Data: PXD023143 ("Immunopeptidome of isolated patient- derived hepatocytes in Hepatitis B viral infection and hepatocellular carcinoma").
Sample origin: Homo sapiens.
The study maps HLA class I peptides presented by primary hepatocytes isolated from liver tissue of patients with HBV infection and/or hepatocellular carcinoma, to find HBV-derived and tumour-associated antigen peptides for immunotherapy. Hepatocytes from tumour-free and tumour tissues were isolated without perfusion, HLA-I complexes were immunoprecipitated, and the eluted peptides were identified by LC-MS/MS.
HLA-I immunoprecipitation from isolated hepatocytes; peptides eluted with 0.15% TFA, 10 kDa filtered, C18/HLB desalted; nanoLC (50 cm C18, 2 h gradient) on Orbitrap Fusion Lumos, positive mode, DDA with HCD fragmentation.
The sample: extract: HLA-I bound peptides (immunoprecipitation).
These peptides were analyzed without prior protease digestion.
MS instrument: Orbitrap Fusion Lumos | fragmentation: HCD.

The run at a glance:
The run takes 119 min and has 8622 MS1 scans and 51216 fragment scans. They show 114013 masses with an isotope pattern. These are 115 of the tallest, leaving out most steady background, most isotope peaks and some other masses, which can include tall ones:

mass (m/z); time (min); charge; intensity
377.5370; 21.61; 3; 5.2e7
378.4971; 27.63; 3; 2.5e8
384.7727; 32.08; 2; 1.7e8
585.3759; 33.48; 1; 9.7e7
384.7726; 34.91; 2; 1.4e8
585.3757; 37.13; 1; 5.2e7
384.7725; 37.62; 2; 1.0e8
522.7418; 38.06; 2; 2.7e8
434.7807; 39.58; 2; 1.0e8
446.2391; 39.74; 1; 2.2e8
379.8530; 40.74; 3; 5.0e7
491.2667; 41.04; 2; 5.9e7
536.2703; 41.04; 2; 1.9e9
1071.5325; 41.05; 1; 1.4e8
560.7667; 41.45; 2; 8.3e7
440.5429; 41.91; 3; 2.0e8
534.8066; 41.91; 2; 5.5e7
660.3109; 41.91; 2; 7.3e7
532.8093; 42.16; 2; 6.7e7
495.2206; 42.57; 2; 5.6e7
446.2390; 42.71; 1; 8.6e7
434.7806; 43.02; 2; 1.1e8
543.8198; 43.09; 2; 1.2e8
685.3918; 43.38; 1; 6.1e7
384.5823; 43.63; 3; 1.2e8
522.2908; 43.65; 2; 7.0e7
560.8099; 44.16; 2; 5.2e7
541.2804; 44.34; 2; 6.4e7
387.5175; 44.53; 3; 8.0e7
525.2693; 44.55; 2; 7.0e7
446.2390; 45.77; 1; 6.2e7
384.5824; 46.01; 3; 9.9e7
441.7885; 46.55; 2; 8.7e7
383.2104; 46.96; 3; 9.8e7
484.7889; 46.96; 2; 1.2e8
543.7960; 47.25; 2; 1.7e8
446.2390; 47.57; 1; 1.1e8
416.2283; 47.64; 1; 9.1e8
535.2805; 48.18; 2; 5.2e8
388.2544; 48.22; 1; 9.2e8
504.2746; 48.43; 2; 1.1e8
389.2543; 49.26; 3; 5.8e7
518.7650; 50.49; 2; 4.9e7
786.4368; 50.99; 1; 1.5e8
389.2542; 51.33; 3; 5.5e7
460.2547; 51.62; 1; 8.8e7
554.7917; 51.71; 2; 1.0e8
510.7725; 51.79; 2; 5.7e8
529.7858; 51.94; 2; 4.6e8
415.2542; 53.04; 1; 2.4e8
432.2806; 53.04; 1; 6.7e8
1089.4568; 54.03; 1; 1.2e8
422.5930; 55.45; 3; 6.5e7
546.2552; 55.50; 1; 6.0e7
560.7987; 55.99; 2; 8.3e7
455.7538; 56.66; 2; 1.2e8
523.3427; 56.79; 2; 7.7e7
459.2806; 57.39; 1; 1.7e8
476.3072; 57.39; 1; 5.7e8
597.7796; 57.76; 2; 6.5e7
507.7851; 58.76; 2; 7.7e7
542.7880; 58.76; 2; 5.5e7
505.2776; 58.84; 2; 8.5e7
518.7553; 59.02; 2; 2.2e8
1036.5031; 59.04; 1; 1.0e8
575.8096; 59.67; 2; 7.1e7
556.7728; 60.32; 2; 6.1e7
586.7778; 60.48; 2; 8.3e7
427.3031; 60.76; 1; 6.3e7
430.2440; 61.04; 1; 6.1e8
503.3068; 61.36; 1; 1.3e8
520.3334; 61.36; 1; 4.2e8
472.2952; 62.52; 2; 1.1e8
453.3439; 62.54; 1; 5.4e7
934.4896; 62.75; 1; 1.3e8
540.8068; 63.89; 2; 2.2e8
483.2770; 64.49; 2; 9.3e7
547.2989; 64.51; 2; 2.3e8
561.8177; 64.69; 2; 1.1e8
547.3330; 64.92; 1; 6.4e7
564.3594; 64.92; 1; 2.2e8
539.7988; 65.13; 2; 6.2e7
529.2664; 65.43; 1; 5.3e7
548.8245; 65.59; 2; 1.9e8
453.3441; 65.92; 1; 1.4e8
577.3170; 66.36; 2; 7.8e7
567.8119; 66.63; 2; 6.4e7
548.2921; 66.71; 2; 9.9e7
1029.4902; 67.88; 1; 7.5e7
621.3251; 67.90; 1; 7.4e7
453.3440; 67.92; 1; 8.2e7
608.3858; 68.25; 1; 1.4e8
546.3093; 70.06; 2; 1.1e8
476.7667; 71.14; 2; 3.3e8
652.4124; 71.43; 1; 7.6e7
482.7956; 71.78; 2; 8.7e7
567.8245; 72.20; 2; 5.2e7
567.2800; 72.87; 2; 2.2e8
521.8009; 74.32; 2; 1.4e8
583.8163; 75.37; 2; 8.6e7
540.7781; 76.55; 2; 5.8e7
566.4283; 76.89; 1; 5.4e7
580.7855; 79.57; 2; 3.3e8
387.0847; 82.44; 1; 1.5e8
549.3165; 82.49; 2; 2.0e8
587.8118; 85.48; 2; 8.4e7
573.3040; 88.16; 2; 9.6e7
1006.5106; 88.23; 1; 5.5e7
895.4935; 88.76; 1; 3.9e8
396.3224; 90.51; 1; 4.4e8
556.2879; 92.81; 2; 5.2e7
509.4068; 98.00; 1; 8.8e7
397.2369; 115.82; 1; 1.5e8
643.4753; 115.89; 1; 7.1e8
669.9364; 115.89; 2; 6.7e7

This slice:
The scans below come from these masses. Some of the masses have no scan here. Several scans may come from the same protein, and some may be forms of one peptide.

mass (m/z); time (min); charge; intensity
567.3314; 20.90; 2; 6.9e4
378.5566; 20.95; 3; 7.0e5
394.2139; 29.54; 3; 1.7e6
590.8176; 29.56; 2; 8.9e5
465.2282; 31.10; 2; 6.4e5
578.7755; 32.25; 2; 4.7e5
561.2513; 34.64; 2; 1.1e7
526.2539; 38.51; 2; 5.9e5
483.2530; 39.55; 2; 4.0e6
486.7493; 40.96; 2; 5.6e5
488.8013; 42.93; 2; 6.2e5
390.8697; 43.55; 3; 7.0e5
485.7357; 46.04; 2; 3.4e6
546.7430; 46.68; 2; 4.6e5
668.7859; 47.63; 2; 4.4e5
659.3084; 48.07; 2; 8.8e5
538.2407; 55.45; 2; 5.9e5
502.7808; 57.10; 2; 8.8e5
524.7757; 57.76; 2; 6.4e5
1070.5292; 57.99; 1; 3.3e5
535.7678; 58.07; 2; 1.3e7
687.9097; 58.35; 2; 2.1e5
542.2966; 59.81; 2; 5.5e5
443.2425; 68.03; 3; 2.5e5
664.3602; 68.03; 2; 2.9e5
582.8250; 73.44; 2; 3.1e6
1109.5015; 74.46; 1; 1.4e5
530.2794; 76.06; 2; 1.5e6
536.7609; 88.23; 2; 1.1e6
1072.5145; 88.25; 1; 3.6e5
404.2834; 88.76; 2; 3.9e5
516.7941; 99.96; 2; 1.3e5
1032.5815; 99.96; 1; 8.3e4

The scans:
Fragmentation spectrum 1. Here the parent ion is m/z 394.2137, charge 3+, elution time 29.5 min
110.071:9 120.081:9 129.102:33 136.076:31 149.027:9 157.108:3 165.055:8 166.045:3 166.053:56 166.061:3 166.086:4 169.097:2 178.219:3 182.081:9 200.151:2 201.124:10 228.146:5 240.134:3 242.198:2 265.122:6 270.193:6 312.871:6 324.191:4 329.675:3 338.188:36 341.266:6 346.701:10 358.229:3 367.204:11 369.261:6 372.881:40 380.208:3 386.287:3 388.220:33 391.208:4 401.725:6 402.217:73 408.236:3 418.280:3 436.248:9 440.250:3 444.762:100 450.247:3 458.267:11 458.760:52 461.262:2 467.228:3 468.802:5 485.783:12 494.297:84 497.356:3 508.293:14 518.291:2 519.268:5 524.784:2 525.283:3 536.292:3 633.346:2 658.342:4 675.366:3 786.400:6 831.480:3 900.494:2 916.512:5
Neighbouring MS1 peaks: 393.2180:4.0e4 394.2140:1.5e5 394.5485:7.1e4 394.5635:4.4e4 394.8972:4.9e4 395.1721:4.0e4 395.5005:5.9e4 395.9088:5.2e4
Labelled peaks: y1 +M(+15.99) at 166.053, y2 +V at 265.122, b2 +RA at 228.146, b3 +Y at 391.208, b4 +Q at 519.268, b5 +R at 675.366, b5++ at 338.188, b6++ +Q at 402.217, b7 +L at 916.512, b7++ at 458.760, b8++ +V at 508.293, y2-CH4SO at 201.124, b5-NH3 at 658.342, b5-NH3++ at 329.675, b6-NH3 at 786.400, b7-NH3++ at 450.247, a2 at 200.151, precursor-CH4SO+++ at 372.881, imm(Y) at 136.076
Possible identities:
1. RAYQRQLVM(+15.99), 99%
Source protein: Protein transport protein Sec24D (SEC24D, O94855)

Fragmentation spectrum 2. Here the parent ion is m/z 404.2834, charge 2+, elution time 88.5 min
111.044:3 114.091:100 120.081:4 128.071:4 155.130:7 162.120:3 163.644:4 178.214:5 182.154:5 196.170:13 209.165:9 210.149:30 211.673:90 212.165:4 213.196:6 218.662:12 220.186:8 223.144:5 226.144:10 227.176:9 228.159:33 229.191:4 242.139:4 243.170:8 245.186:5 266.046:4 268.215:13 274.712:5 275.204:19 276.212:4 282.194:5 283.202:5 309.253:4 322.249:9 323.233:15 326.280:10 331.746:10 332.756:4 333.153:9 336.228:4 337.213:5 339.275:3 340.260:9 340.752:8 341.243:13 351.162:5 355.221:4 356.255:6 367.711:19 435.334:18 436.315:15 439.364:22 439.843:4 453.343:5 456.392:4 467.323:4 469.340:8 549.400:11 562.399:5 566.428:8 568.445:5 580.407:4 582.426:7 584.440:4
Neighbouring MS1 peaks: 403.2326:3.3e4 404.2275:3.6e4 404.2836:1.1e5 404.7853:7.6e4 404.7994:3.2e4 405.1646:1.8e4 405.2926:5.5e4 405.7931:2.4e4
Labelled peaks: no assignments
Possible identities: unidentified

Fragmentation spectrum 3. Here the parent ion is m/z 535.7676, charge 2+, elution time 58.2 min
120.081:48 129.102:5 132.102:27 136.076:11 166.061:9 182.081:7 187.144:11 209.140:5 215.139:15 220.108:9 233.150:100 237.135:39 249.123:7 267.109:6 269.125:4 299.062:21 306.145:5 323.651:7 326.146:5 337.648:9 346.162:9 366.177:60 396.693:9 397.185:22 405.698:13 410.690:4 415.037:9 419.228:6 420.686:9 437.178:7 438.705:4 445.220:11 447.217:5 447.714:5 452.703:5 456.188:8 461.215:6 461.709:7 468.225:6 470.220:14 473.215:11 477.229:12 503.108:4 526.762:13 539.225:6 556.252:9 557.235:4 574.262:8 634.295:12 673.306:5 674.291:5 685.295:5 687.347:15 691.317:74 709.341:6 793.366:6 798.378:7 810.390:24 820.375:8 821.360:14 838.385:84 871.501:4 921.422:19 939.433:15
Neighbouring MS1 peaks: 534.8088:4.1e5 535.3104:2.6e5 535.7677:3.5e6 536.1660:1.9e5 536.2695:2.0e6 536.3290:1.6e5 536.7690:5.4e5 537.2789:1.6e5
Labelled peaks: y1 +L at 132.102, y2 +T at 233.150, b2 +VH at 237.135, b3 +E at 366.177, b6 +PGN at 634.295, b7 +G at 691.317, b7++ at 346.162, b8 +F at 838.385, b9 +T at 939.433, b9++ at 470.220, y2-H2O at 215.139, y4-H2O at 419.228, y7-H2O at 687.347, y9-H2O++ at 477.229, b4-H2O at 445.220, b7-H2O at 673.306, b7-NH3 at 674.291, b7-NH3++ at 337.648, b8-H2O at 820.375, b8-NH3 at 821.360, b8-H2O++ at 410.690, b9-H2O at 921.422, b9-H2O++ at 461.215, b9-NH3++ at 461.709, a2 at 209.140, a8 at 810.390, precursor-H2O++ at 526.762, internal-FT at 249.123, internal-HE at 267.109, internal-PGN at 269.125, internal-GFT at 306.145, internal-PGNG at 326.146, internal-PGNGF at 473.215, internal-PGNGFT at 574.262, imm(F) at 120.081
Possible identities:
1. VHEPGNGFTL, 99%
Source protein: Corticotropin-releasing factor-binding protein (CRHBP, P24387)

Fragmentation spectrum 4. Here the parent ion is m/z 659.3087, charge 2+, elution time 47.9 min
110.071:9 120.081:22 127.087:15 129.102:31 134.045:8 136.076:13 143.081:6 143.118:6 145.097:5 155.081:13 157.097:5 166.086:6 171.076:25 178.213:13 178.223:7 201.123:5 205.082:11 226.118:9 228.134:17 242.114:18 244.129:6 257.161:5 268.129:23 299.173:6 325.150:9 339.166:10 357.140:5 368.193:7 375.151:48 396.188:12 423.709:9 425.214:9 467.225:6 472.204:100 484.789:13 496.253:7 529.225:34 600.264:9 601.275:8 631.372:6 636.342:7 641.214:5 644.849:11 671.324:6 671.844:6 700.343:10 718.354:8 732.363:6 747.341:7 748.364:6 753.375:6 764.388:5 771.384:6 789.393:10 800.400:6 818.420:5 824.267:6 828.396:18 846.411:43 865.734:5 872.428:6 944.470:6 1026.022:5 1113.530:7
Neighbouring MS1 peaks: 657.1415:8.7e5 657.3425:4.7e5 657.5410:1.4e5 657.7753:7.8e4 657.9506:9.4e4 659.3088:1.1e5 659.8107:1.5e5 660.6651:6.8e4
Labelled peaks: no assignments
Possible identities: no peptide assigned

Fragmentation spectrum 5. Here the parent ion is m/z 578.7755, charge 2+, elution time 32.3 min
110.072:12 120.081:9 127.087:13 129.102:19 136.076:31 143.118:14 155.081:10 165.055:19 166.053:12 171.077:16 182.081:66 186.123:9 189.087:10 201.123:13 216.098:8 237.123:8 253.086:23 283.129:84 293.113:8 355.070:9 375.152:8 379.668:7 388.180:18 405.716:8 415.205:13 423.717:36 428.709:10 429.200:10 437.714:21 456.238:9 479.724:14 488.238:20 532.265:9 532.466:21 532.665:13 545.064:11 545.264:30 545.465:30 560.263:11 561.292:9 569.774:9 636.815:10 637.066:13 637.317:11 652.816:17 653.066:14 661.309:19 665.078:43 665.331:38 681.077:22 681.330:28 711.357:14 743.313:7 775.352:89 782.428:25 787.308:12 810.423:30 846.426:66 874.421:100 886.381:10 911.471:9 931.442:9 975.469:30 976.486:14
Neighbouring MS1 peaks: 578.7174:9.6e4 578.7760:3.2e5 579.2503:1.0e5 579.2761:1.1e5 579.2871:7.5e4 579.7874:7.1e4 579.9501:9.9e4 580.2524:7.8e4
Labelled peaks: y1 +Y at 182.081, y2 +T at 283.129, b5 at 560.263, b6 +T at 661.309, b7 +N at 775.352, b7++ at 388.180, b8 +V at 874.421, b8++ at 437.714, b9 +T at 975.469, b9++ at 488.238, b7-CH4SO at 711.357, b7-NH3++ at 379.668, b8-CH4SO at 810.423, b8-H2O++ at 428.709, b8-NH3++ at 429.200, b9-CH4SO at 911.471, b9-NH3++ at 479.724, a5 at 532.265, a8 at 846.426, precursor-H2O++ at 569.774, internal-VT at 201.123, internal-TN at 216.098, imm(Y) at 136.076
Possible identities:
1. GM(+15.99)QRATNVTY, 99%
Source protein: Bifunctional 3'-phosphoadenosine 5'-phosphosulfate synthase 1 (PAPSS1, O43252)

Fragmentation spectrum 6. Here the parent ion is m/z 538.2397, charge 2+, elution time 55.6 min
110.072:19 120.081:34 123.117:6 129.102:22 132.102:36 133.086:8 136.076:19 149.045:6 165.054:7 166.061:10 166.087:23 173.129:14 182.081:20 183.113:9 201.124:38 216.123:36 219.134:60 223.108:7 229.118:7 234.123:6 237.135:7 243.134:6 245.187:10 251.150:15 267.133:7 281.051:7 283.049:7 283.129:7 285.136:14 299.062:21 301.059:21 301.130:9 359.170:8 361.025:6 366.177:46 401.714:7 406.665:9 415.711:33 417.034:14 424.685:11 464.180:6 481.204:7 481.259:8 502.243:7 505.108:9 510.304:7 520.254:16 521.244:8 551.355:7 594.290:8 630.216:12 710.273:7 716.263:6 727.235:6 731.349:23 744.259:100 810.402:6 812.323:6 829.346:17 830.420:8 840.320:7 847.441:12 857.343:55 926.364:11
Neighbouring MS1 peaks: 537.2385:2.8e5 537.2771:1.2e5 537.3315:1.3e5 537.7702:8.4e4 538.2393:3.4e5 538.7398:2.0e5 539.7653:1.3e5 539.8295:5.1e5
Labelled peaks: y1 +L at 132.102, y2 +S at 219.134, b2 +FH at 285.136, b5 +DDD at 630.216, b6 +N at 744.259, b7 +L at 857.343, y2-H2O at 201.124, b6-NH3 at 727.235, b7-NH3 at 840.320, b8-H2O at 926.364, b8-NH3++ at 464.180, a6 at 716.263, a7 at 829.346, imm(H) at 110.072, imm(F) at 120.081
Possible identities:
1. FHDDDNLSL, 99%
Source protein: CWF19-like protein 2 (CWF19L2, Q2TBE0)

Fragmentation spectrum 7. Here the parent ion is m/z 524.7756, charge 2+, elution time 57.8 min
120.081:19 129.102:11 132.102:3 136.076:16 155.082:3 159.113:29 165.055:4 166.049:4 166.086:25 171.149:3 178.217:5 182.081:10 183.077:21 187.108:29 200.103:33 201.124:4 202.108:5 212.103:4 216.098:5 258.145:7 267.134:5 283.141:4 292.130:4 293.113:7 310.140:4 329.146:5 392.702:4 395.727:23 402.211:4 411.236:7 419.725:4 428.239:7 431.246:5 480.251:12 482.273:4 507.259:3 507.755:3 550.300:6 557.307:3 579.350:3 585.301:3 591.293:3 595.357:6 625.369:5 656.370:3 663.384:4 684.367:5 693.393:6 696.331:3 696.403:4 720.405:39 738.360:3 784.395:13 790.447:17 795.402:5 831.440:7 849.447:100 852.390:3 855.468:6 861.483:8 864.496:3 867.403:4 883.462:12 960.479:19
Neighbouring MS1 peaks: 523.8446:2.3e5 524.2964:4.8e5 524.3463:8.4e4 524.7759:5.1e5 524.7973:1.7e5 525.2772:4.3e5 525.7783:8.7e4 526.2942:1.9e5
Labelled peaks: y1 +F at 166.086, y4 +REV at 550.300, y5 +L at 663.384, y6 +G at 720.405, y7 +E at 849.447, b2 +AQ at 200.103, b3 +E at 329.146, b7 at 784.395, b7++ at 392.702, b8 +V at 883.462, y7-H2O at 831.440, y8-NH3 at 960.479, y8-H2O++ at 480.251, b2-NH3 at 183.077, a8 at 855.468, imm(F) at 120.081
Possible identities:
1. AQEGLREVF, 99%
Source protein: Nck-associated protein 1-like (NCKAP1L, P55160)
Apparently also in the isolation window: SVAPNAKITF (2+, m/z 524.30): b2 at 187.108, b3 at 258.145, y2 at 267.134, y5 at 579.350, y6 at 693.393, y7 at 790.447, y8 at 861.483

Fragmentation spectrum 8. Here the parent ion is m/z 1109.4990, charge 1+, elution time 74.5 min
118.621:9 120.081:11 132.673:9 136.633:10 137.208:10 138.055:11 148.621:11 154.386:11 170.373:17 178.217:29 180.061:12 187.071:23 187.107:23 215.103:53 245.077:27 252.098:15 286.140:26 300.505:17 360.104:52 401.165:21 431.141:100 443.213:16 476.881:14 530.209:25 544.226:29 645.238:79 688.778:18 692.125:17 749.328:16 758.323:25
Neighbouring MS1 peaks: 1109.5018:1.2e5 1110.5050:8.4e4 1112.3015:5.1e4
Labelled peaks: b2 +DV at 215.103, b3 +A at 286.140, b4 +D at 401.165, b5 +E at 530.209, b6 +D at 645.238, b7 +I at 758.323, a2 at 187.107, internal-DED at 360.104, internal-ADED at 431.141
Possible identities:
1. DVADEDILGY, 99%
Source protein: Protein phosphatase 1 regulatory subunit 12A (PPP1R12A, O14974)

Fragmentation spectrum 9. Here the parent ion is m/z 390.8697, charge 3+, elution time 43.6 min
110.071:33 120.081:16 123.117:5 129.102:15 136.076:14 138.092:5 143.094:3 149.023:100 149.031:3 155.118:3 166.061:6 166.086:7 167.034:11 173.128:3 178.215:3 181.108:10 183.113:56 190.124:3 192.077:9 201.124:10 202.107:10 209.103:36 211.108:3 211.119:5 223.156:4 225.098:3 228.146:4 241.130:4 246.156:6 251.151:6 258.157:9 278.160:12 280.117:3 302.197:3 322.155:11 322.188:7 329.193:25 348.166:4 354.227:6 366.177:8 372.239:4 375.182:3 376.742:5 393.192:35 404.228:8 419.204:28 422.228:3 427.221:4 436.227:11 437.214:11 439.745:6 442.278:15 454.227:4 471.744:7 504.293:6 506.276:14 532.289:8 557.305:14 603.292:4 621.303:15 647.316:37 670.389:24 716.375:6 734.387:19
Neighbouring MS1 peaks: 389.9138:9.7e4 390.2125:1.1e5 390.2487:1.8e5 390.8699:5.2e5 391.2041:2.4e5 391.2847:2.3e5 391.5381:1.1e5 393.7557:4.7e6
Labelled peaks: y2 +RM(+15.99) at 322.155, y3 +A at 393.192, y4 +L at 506.276, y5 +D at 621.303, y6 +L at 734.387, y7++ +H at 436.227, y8++ +A at 471.744, b4 at 437.214, y2-CH4SO at 258.157, y3-CH4SO at 329.193, y3-H2O at 375.182, y4-CH4SO at 442.278, y5-CH4SO at 557.305, y5-H2O at 603.292, y6-CH4SO at 670.389, y6-H2O at 716.375, y7-CH4SO++ at 404.228, y7-H2O++ at 427.221, y8-CH4SO++ at 439.745, b2-H2O at 211.108, b4-H2O at 419.204, b5-H2O at 532.289, b6-H2O at 647.316, a2 at 201.124, internal-AHL at 322.188, internal-HLD at 366.177, imm(H) at 110.071
Possible identities:
1. EVAHLDLARM(+15.99), 99%
Source protein: Antiviral innate immune response effector IFIT1 (IFIT1, P09914)

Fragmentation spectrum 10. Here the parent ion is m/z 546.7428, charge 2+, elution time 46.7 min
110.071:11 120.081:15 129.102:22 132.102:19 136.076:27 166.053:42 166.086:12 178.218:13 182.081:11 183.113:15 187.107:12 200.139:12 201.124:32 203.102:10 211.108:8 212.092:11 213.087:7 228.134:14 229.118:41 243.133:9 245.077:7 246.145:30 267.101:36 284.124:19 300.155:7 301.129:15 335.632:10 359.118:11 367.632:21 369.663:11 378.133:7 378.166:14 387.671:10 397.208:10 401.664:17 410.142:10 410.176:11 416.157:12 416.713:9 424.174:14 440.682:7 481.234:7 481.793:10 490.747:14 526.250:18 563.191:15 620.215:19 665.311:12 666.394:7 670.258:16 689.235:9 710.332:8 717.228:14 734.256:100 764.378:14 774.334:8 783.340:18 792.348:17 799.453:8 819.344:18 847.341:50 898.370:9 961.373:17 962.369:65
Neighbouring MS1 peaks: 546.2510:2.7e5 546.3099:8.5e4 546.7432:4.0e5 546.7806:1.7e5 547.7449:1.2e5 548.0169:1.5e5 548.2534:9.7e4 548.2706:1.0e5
Labelled peaks: y1 +L at 132.102, y2 +N at 246.145, b2 +YH at 301.129, b3 +D at 416.157, b4 +M(+15.99) at 563.191, b5 +G at 620.215, b6 +N at 734.256, b6++ at 367.632, b7 +I at 847.341, b7++ at 424.174, y2-H2O at 228.134, y2-NH3 at 229.118, b6-CH4SO at 670.258, b6-NH3 at 717.228, b6-NH3++ at 359.118, b7-CH4SO at 783.340, a7 at 819.344, imm(H) at 110.071, imm(Y) at 136.076
Possible identities:
1. YHDM(+15.99)GNINL, 99%
Source protein: Lipoyl amidotransferase LIPT1, mitochondrial (LIPT1, Q9Y234)

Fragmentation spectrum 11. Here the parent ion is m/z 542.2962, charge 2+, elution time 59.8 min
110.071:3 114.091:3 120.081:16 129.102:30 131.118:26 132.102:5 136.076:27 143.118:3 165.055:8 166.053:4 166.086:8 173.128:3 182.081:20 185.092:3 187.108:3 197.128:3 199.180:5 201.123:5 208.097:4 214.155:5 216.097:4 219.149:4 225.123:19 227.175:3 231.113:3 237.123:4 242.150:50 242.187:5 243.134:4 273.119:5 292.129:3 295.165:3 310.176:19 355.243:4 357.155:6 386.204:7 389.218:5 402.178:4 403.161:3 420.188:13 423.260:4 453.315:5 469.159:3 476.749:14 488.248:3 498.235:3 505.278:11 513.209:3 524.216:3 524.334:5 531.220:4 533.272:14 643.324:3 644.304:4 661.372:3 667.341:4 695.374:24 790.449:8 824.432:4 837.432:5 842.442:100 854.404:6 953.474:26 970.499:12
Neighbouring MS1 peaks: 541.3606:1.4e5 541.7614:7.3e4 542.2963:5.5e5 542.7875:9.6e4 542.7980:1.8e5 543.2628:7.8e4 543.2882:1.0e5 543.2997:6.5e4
Labelled peaks: y1 +Y at 182.081, y2 +K at 310.176, y3 +I at 423.260, y6 +GSQ at 695.374, y7 +F at 842.442, y8 +Q at 970.499, b2 +IQ at 242.150, b3 +F at 389.218, b5 +GS at 533.272, y7-H2O at 824.432, y8-NH3 at 953.474, y8-H2O++ at 476.749, b2-NH3 at 225.123, b6-H2O at 643.324, b6-NH3 at 644.304, a2 at 214.155, a5 at 505.278, internal-SQ at 216.097, internal-IK at 242.187, internal-GSQ at 273.119, internal-FGS at 292.129, internal-GSQI at 386.204, internal-QFGS at 420.188, imm(F) at 120.081, imm(Y) at 136.076
Possible identities:
1. IQFGSQIKY, 99%
Source protein: Complement receptor type 1 (CR1, P17927)

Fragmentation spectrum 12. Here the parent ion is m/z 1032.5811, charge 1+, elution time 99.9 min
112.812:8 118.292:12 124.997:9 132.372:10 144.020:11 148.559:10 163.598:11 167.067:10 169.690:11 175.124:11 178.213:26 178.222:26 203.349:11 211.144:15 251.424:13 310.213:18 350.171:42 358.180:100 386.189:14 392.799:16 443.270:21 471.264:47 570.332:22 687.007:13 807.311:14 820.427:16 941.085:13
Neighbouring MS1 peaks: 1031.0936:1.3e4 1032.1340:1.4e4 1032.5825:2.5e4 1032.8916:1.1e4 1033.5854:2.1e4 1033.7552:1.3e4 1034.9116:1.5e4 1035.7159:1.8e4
Labelled peaks: y3 +PSF at 350.171, y7 at 820.427, b3 +VLP at 310.213, b5 +LM(+15.99) at 570.332
Possible identities:
1. VLPLM(+15.99)LPSF, 90%
2. PYPLVLMSI, 10%
Another sequence also explains some of the peaks.

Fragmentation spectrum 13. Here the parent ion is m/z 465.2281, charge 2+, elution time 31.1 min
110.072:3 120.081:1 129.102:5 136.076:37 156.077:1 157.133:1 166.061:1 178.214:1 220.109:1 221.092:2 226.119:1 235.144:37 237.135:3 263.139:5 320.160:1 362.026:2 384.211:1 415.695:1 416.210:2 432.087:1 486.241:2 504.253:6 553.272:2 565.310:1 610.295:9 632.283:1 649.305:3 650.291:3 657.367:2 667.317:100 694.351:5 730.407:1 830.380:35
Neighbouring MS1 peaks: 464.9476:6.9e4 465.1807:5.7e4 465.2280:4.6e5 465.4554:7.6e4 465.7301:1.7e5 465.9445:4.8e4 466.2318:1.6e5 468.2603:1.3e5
Labelled peaks: y4 at 553.272, y5 +G at 610.295, y6 +G at 667.317, y7 +Y at 830.380, y7++ at 415.695, b2 +VY at 263.139, b3 +G at 320.160, y6-H2O at 649.305, y6-NH3 at 650.291, a2 at 235.144, internal-YG at 221.092, imm(Y) at 136.076
Possible identities:
1. VYGGTNRY, 90%
Source protein: Cystathionine gamma-lyase (CTH, P32929)

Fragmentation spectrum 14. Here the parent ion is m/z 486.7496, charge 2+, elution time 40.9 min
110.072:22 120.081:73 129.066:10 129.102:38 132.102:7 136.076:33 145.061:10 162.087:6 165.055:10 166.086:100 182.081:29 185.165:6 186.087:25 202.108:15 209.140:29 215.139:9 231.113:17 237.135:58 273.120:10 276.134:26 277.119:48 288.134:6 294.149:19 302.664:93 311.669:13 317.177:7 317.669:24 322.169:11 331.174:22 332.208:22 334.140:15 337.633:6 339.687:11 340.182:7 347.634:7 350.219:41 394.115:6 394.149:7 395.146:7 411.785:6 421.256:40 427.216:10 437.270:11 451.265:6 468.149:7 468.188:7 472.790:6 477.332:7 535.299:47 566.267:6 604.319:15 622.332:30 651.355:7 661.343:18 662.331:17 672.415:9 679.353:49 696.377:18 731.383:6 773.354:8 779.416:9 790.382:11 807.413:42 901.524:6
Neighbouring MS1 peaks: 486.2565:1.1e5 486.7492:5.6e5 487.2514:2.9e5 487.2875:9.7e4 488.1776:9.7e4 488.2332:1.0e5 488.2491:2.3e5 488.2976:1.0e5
Labelled peaks: y1 +F at 166.086, y2 +Q at 294.149, b2 +HV at 237.135, b3 +I at 350.219, b4 +A at 421.256, b5 +N at 535.299, b6 +S at 622.332, b6++ at 311.669, b7 +G at 679.353, b7++ at 340.182, b8 +Q at 807.413, y2-H2O at 276.134, y2-NH3 at 277.119, y3-NH3 at 334.140, b3-H2O at 332.208, b6-H2O at 604.319, b6-H2O++ at 302.664, b7-H2O at 661.343, b7-NH3 at 662.331, b7-H2O++ at 331.174, b8-NH3 at 790.382, a2 at 209.140, a7 at 651.355, a8 at 779.416, internal-SG at 145.061, internal-AN at 186.087, internal-ANS at 273.120, imm(H) at 110.072, imm(F) at 120.081
Possible identities:
1. HVIANSGQF, 99%
Source protein: Nck-associated protein 1-like (NCKAP1L, P55160)

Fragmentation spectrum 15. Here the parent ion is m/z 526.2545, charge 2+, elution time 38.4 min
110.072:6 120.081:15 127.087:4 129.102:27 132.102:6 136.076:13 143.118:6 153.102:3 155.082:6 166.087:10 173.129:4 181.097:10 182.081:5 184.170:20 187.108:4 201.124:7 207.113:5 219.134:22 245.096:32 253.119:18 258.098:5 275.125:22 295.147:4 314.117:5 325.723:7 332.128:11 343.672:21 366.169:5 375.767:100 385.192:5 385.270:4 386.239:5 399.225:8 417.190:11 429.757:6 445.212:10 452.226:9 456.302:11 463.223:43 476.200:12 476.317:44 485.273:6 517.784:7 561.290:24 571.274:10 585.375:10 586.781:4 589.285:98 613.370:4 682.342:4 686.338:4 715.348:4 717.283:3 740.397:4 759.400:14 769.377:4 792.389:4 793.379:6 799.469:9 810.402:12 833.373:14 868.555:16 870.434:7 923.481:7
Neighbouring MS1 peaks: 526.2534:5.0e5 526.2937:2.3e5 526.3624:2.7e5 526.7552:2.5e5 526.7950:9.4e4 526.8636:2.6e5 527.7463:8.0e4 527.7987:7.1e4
Labelled peaks: y1 +L at 132.102, y2 +S at 219.134, y3 +M(+15.99) at 366.169, y4 +P at 463.223, b2 +HH at 275.125, b4 +SN at 476.200, b5 +I at 589.285, b5++ at 295.147, b6 +P at 686.338, b6++ at 343.672, b7 +M(+15.99) at 833.373, b7++ at 417.190, y2-H2O at 201.124, y4-CH4SO at 399.225, y4-H2O at 445.212, b5-H2O at 571.274, b7-CH4SO at 769.377, a5 at 561.290, internal-PM(+15.99)S-H2O at 314.117, internal-PM(+15.99)S at 332.128, internal-HSNI at 452.226, imm(H) at 110.072
Possible identities:
1. HHSNIPM(+15.99)SL, 99%
Source protein: Ubiquitin carboxyl-terminal hydrolase 34 (USP34, Q70CQ2)

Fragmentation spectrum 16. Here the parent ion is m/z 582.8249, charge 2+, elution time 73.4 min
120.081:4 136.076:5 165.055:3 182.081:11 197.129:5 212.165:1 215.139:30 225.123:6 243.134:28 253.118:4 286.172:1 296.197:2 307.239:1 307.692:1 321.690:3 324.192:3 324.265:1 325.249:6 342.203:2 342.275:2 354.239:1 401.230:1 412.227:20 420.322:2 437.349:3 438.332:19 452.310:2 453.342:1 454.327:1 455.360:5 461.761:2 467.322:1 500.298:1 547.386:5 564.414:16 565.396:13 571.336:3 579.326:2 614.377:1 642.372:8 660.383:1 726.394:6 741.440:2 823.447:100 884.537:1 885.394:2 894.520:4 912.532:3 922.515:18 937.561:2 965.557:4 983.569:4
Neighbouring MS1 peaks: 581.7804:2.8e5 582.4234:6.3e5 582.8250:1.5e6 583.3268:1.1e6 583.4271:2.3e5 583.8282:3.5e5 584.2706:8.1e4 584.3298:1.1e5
Labelled peaks: y1 +Y at 182.081, y2 +A at 253.118, y5 +RVA at 579.326, y6 +F at 726.394, y7 +P at 823.447, y7++ at 412.227, y8 +V at 922.515, y8++ at 461.761, b2 +EI at 243.134, b3 +V at 342.203, b8 at 912.532, b9 +A at 983.569, b2-H2O at 225.123, b3-H2O at 324.192, b8-H2O at 894.520, b9-H2O at 965.557, a2 at 215.139, a8 at 884.537, internal-VP at 197.129, internal-PFR at 401.230, internal-VPFR at 500.298, internal-PFRVA at 571.336, internal-PFRVAA at 642.372, imm(F) at 120.081, imm(Y) at 136.076
Possible identities:
1. EIVPFRVAAY, 99%
Source protein: Bifunctional 3'-phosphoadenosine 5'-phosphosulfate synthase 1 (PAPSS1, O43252)

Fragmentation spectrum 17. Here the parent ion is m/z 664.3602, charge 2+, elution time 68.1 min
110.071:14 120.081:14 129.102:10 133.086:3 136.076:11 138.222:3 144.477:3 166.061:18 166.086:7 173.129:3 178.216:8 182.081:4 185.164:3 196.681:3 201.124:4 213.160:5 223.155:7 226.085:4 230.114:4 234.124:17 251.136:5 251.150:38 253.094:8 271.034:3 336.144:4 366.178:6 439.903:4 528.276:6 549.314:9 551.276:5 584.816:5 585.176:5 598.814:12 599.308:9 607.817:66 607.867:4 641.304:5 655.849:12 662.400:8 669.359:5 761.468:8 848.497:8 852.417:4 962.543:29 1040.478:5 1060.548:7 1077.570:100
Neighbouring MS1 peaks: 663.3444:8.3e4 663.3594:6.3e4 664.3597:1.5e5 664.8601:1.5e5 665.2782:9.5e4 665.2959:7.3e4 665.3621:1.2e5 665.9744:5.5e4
Labelled peaks: y4 at 549.314, y5 +L at 662.400, y6 +V at 761.468, y7 +S at 848.497, y8 +N at 962.543, y9 +D at 1077.570, y10++ +H at 607.817, b2 +IH at 251.150, b3 +D at 366.178, b10++ at 598.814, y9-NH3 at 1060.548, y10-NH3++ at 599.308, a2 at 223.155, precursor-NH3++ at 655.849, internal-VL-CO at 185.164, internal-VL at 213.160, internal-HD at 253.094, imm(H) at 110.071, imm(F) at 120.081
Possible identities:
1. IHDNSVLRNFL, 99%
Source protein: Formin-like protein 3 (FMNL3, Q8IVF7)

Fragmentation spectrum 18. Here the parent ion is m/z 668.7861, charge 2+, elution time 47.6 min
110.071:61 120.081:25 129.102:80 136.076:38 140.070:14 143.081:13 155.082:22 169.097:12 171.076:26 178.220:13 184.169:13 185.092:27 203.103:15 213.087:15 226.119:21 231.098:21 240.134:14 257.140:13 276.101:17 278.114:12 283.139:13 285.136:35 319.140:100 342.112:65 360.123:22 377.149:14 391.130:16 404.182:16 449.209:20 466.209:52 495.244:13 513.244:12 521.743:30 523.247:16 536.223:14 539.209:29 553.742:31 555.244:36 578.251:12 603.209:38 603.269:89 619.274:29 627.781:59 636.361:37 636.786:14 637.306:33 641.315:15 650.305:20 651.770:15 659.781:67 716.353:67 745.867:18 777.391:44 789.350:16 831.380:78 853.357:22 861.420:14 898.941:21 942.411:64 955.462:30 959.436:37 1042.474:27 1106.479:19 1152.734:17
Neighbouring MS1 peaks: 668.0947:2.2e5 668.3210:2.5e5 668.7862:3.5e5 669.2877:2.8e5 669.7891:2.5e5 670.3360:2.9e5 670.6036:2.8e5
Labelled peaks: y2 +HY at 319.140, y3 +F at 466.209, y4 +H at 603.269, y5 +I at 716.353, y6 +D at 831.380, y7 +Q at 959.436, y8 +M(+15.99) at 1106.479, y8++ at 553.742, b2 +ET at 231.098, b9++ at 578.251, y7-NH3 at 942.411, y8-CH4SO at 1042.474, y8-CH4SO++ at 521.743, b2-H2O at 213.087, b3-H2O at 360.123, b5-H2O at 603.209, b7-H2O at 853.357, a2 at 203.103, precursor-CH4SO++ at 636.786, precursor-H2O++ at 659.781, internal-HF-CO at 257.140, internal-M(+15.99)Q at 276.101, internal-HF at 285.136, internal-TM(+15.99)Q at 377.149, internal-M(+15.99)QD at 391.130, internal-DIHF at 513.244, imm(H) at 110.071, imm(F) at 120.081, imm(Y) at 136.076
Possible identities:
1. ETM(+15.99)QDIHFHY, 99%
Source protein: Antiviral innate immune response effector IFIT1 (IFIT1, P09914)

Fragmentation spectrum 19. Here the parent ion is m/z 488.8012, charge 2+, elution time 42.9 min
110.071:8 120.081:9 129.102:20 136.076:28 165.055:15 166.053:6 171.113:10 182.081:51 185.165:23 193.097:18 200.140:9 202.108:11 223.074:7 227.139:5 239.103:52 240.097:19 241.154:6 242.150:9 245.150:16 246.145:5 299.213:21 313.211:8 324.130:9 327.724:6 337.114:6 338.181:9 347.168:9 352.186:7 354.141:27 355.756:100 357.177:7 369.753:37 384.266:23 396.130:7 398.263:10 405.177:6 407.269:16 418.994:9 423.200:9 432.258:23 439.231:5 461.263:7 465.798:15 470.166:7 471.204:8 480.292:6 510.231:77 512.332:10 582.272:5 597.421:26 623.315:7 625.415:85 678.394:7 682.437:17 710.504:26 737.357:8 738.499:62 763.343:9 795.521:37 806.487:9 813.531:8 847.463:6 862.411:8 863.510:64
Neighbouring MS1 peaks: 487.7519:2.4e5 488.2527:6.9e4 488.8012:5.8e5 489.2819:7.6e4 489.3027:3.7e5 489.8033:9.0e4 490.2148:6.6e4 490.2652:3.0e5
Labelled peaks: y1 +Y at 182.081, y2 +G at 239.103, y3 +I at 352.186, y6 +RGI at 678.394, y7 +K at 806.487, y8 +G at 863.510, y8++ at 432.258, b2 +IG at 171.113, b5 +KRG at 512.332, b6 +I at 625.415, b6++ at 313.211, b7 +I at 738.499, b7++ at 369.753, b8 +G at 795.521, b8++ at 398.263, a6 at 597.421, a7 at 710.504, precursor-NH3++ at 480.292, imm(Y) at 136.076
Possible identities:
1. IGKRGIIGY, 99%
Source protein: ATP synthase F(0) complex subunit g, mitochondrial (ATP5MG, O75964)

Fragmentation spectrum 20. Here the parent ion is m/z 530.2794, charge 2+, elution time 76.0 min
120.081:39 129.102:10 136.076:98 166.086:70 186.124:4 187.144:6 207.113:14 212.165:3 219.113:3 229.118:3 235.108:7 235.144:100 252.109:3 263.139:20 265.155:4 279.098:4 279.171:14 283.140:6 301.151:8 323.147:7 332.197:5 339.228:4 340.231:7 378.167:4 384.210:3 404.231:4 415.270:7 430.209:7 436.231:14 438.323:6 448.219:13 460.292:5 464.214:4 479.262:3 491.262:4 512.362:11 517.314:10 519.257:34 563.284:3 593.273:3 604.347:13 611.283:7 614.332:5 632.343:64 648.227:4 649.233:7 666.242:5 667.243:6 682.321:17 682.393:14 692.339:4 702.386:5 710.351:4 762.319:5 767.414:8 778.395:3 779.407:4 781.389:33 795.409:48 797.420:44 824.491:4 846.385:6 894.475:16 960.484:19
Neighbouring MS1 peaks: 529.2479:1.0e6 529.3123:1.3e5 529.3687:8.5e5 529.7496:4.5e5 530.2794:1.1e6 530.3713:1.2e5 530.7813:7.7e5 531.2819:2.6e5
Labelled peaks: y1 +F at 166.086, y2 +I at 279.171, y6 at 682.393, y7 +D at 797.420, y8 +Y at 960.484, b2 +VY at 263.139, b3 +D at 378.167, b5 +GK at 563.284, b6 +F at 710.351, b7 +A at 781.389, b8 +I at 894.475, y3-H2O at 332.197, y4-H2O at 479.262, y7-H2O at 779.407, b6-H2O at 692.339, a2 at 235.144, internal-GK at 186.124, internal-FA at 219.113, internal-YD at 279.098, internal-DGK at 301.151, internal-GKFA at 404.231, internal-DGKF at 448.219, internal-KFAI at 460.292, internal-YDGK at 464.214, imm(F) at 120.081, imm(Y) at 136.076
Possible identities:
1. VYDGKFAIF, 99%
Source protein: Receptor tyrosine-protein kinase erbB-3 (ERBB3, P21860)

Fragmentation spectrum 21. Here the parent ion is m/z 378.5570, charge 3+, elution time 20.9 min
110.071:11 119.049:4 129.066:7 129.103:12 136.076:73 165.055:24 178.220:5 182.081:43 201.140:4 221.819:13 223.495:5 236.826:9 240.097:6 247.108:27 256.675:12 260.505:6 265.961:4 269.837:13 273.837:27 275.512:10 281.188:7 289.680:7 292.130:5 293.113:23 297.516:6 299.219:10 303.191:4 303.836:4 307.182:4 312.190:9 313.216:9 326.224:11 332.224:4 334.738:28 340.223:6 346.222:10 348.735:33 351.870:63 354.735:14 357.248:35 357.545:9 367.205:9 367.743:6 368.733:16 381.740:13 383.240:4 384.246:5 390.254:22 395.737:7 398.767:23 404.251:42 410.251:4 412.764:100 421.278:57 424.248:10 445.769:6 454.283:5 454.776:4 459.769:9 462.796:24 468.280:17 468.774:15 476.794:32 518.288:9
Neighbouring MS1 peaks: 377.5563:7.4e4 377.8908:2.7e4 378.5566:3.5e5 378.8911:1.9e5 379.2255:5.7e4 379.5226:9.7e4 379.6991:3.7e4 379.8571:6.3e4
Labelled peaks: y1 +Y at 182.081, b3 +RAR at 384.246, b4++ +K at 256.675, b5++ +L at 313.216, b6++ +A at 348.735, b7++ +Q at 412.764, b8++ +Q at 476.794, y2-H2O at 292.130, y2-NH3 at 293.113, b6-NH3++ at 340.223, b7-NH3++ at 404.251, b8-NH3++ at 468.280, imm(Y) at 136.076
Possible identities:
1. RARKLAQQY, 99%
Source protein: Proteasome subunit alpha type-2 (PSMA2, P25787)

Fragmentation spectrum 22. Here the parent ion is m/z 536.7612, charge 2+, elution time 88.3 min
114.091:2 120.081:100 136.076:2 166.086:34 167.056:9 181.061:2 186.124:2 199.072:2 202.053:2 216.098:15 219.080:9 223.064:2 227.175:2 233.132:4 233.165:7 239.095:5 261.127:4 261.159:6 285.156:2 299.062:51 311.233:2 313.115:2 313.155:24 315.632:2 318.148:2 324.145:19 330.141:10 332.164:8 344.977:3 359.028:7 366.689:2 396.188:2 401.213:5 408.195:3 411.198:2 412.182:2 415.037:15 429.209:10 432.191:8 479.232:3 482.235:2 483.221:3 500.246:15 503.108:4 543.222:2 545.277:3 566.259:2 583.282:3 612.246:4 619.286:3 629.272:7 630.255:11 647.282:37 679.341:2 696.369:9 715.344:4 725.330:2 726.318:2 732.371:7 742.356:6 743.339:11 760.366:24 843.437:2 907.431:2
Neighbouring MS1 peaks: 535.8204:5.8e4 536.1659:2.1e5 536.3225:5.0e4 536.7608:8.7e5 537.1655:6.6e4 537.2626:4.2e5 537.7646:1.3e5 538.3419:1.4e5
Labelled peaks: y1 +F at 166.086, y2 +F at 313.155, b2 +SQ at 216.098, b3 +N at 330.141, b4 +V at 429.209, b5 +A at 500.246, b6 +M(+15.99) at 647.282, b7 +I at 760.366, b8 +F at 907.431, b2-NH3 at 199.072, b3-NH3 at 313.115, b4-H2O at 411.198, b4-NH3 at 412.182, b5-H2O at 482.235, b5-NH3 at 483.221, b6-CH4SO at 583.282, b6-H2O at 629.272, b6-NH3 at 630.255, b7-CH4SO at 696.369, b7-H2O at 742.356, b7-NH3 at 743.339, b8-CH4SO at 843.437, a4 at 401.213, a6 at 619.286, a7 at 732.371, internal-AM(+15.99) at 219.080, internal-M(+15.99)I-CO at 233.132, internal-IF-CO at 233.165, internal-M(+15.99)I at 261.127, internal-IF at 261.159, internal-NVA at 285.156, internal-VAM(+15.99) at 318.148, internal-AM(+15.99)I at 332.164, internal-M(+15.99)IF at 408.195, internal-NVAM(+15.99) at 432.191, internal-AM(+15.99)IF at 479.232, imm(F) at 120.081
Possible identities:
1. SQNVAM(+15.99)IFF, 99%
Source protein: Corticotropin-releasing factor-binding protein (CRHBP, P24387)

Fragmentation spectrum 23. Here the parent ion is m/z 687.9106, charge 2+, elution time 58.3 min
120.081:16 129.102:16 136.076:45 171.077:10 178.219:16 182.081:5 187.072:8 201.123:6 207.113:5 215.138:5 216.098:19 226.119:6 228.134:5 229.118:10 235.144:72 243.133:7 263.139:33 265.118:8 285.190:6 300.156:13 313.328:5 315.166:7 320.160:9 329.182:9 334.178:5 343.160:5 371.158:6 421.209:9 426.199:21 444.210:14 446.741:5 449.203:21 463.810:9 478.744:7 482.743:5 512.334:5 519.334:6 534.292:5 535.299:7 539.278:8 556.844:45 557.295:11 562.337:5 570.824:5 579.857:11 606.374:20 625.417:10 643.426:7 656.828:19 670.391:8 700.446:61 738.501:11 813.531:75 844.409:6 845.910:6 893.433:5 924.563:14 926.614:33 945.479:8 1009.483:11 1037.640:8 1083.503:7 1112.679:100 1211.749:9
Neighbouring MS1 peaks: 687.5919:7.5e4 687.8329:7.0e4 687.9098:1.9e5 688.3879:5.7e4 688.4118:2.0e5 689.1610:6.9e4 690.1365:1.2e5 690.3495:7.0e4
Labelled peaks: y6 at 643.426, y7 +G at 700.446, y8 +I at 813.531, y9 +I at 926.614, y9++ at 463.810, y11 +GE at 1112.679, y11++ at 556.844, y12 +V at 1211.749, y12++ at 606.374, b2 +YV at 263.139, b3 +G at 320.160, b4 +E at 449.203, y10-H2O at 1037.640, a2 at 235.144, a4 at 421.209, internal-GE at 187.072, internal-EI-CO at 215.138, internal-EI at 243.133, internal-GEI at 300.156, imm(Y) at 136.076
Possible identities:
1. YVGEIIGKRGIIG, 95%
Source protein: ATP synthase F(0) complex subunit g, mitochondrial (ATP5MG, O75964)

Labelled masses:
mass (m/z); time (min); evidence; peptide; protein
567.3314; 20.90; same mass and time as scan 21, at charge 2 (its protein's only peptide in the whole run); RARKLAQQY; PSMA2 (rests on one peptide)
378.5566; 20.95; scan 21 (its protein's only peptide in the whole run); RARKLAQQY; PSMA2 (rests on one peptide)
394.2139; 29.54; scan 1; RAYQRQLVM(+15.99); SEC24D
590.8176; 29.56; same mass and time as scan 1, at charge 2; RAYQRQLVM(+15.99); SEC24D
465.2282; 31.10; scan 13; VYGGTNRY; CTH
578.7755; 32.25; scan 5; GM(+15.99)QRATNVTY; PAPSS1
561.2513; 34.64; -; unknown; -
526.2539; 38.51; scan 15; HHSNIPM(+15.99)SL; USP34
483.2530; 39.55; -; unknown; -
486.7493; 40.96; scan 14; HVIANSGQF; NCKAP1L
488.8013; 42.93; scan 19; IGKRGIIGY; ATP5MG
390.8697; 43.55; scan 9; EVAHLDLARM(+15.99); IFIT1
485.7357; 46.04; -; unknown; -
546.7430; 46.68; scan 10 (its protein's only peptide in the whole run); YHDM(+15.99)GNINL; LIPT1 (rests on one peptide)
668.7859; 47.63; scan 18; ETM(+15.99)QDIHFHY; IFIT1
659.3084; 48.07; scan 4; unknown; -
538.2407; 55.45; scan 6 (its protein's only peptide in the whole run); FHDDDNLSL; CWF19L2 (rests on one peptide)
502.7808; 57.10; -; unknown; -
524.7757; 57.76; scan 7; AQEGLREVF; NCKAP1L
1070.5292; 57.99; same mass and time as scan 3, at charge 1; VHEPGNGFTL; CRHBP
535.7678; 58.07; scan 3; VHEPGNGFTL; CRHBP
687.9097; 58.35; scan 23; YVGEIIGKRGIIG; ATP5MG
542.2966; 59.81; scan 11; IQFGSQIKY; CR1
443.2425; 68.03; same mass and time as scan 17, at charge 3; IHDNSVLRNFL; FMNL3
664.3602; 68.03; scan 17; IHDNSVLRNFL; FMNL3
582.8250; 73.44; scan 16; EIVPFRVAAY; PAPSS1
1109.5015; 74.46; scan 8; DVADEDILGY; PPP1R12A
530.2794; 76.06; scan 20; VYDGKFAIF; ERBB3
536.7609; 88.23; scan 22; SQNVAM(+15.99)IFF; CRHBP
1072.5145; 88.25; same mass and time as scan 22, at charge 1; SQNVAM(+15.99)IFF; CRHBP
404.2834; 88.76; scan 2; unknown; -
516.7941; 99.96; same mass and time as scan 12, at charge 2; VLPLM(+15.99)LPSF; -
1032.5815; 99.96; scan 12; VLPLM(+15.99)LPSF; -

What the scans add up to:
- Scans 3 and 22: 2 peptides of Corticotropin-releasing factor-binding protein (CRHBP, P24387). These scans cover residues 153-161 and 163-172 of its 322 residues.
- Scans 5 and 16: 2 peptides of Bifunctional 3'-phosphoadenosine 5'-phosphosulfate synthase 1 (PAPSS1, O43252). These scans cover residues 21-30 and 556-565 of its 624 residues.
- Scans 7 and 14: 2 peptides of Nck-associated protein 1-like (NCKAP1L, P55160). These scans cover residues 328-336 and 921-929 of its 1127 residues.
- Scans 9 and 18: 2 peptides of Antiviral innate immune response effector IFIT1 (IFIT1, P09914). These scans cover residues 340-349 and 375-384 of its 478 residues.
- Scans 19 and 23: 2 peptides of ATP synthase F(0) complex subunit g, mitochondrial (ATP5MG, O75964). These scans cover residues 88-101 of its 103 residues.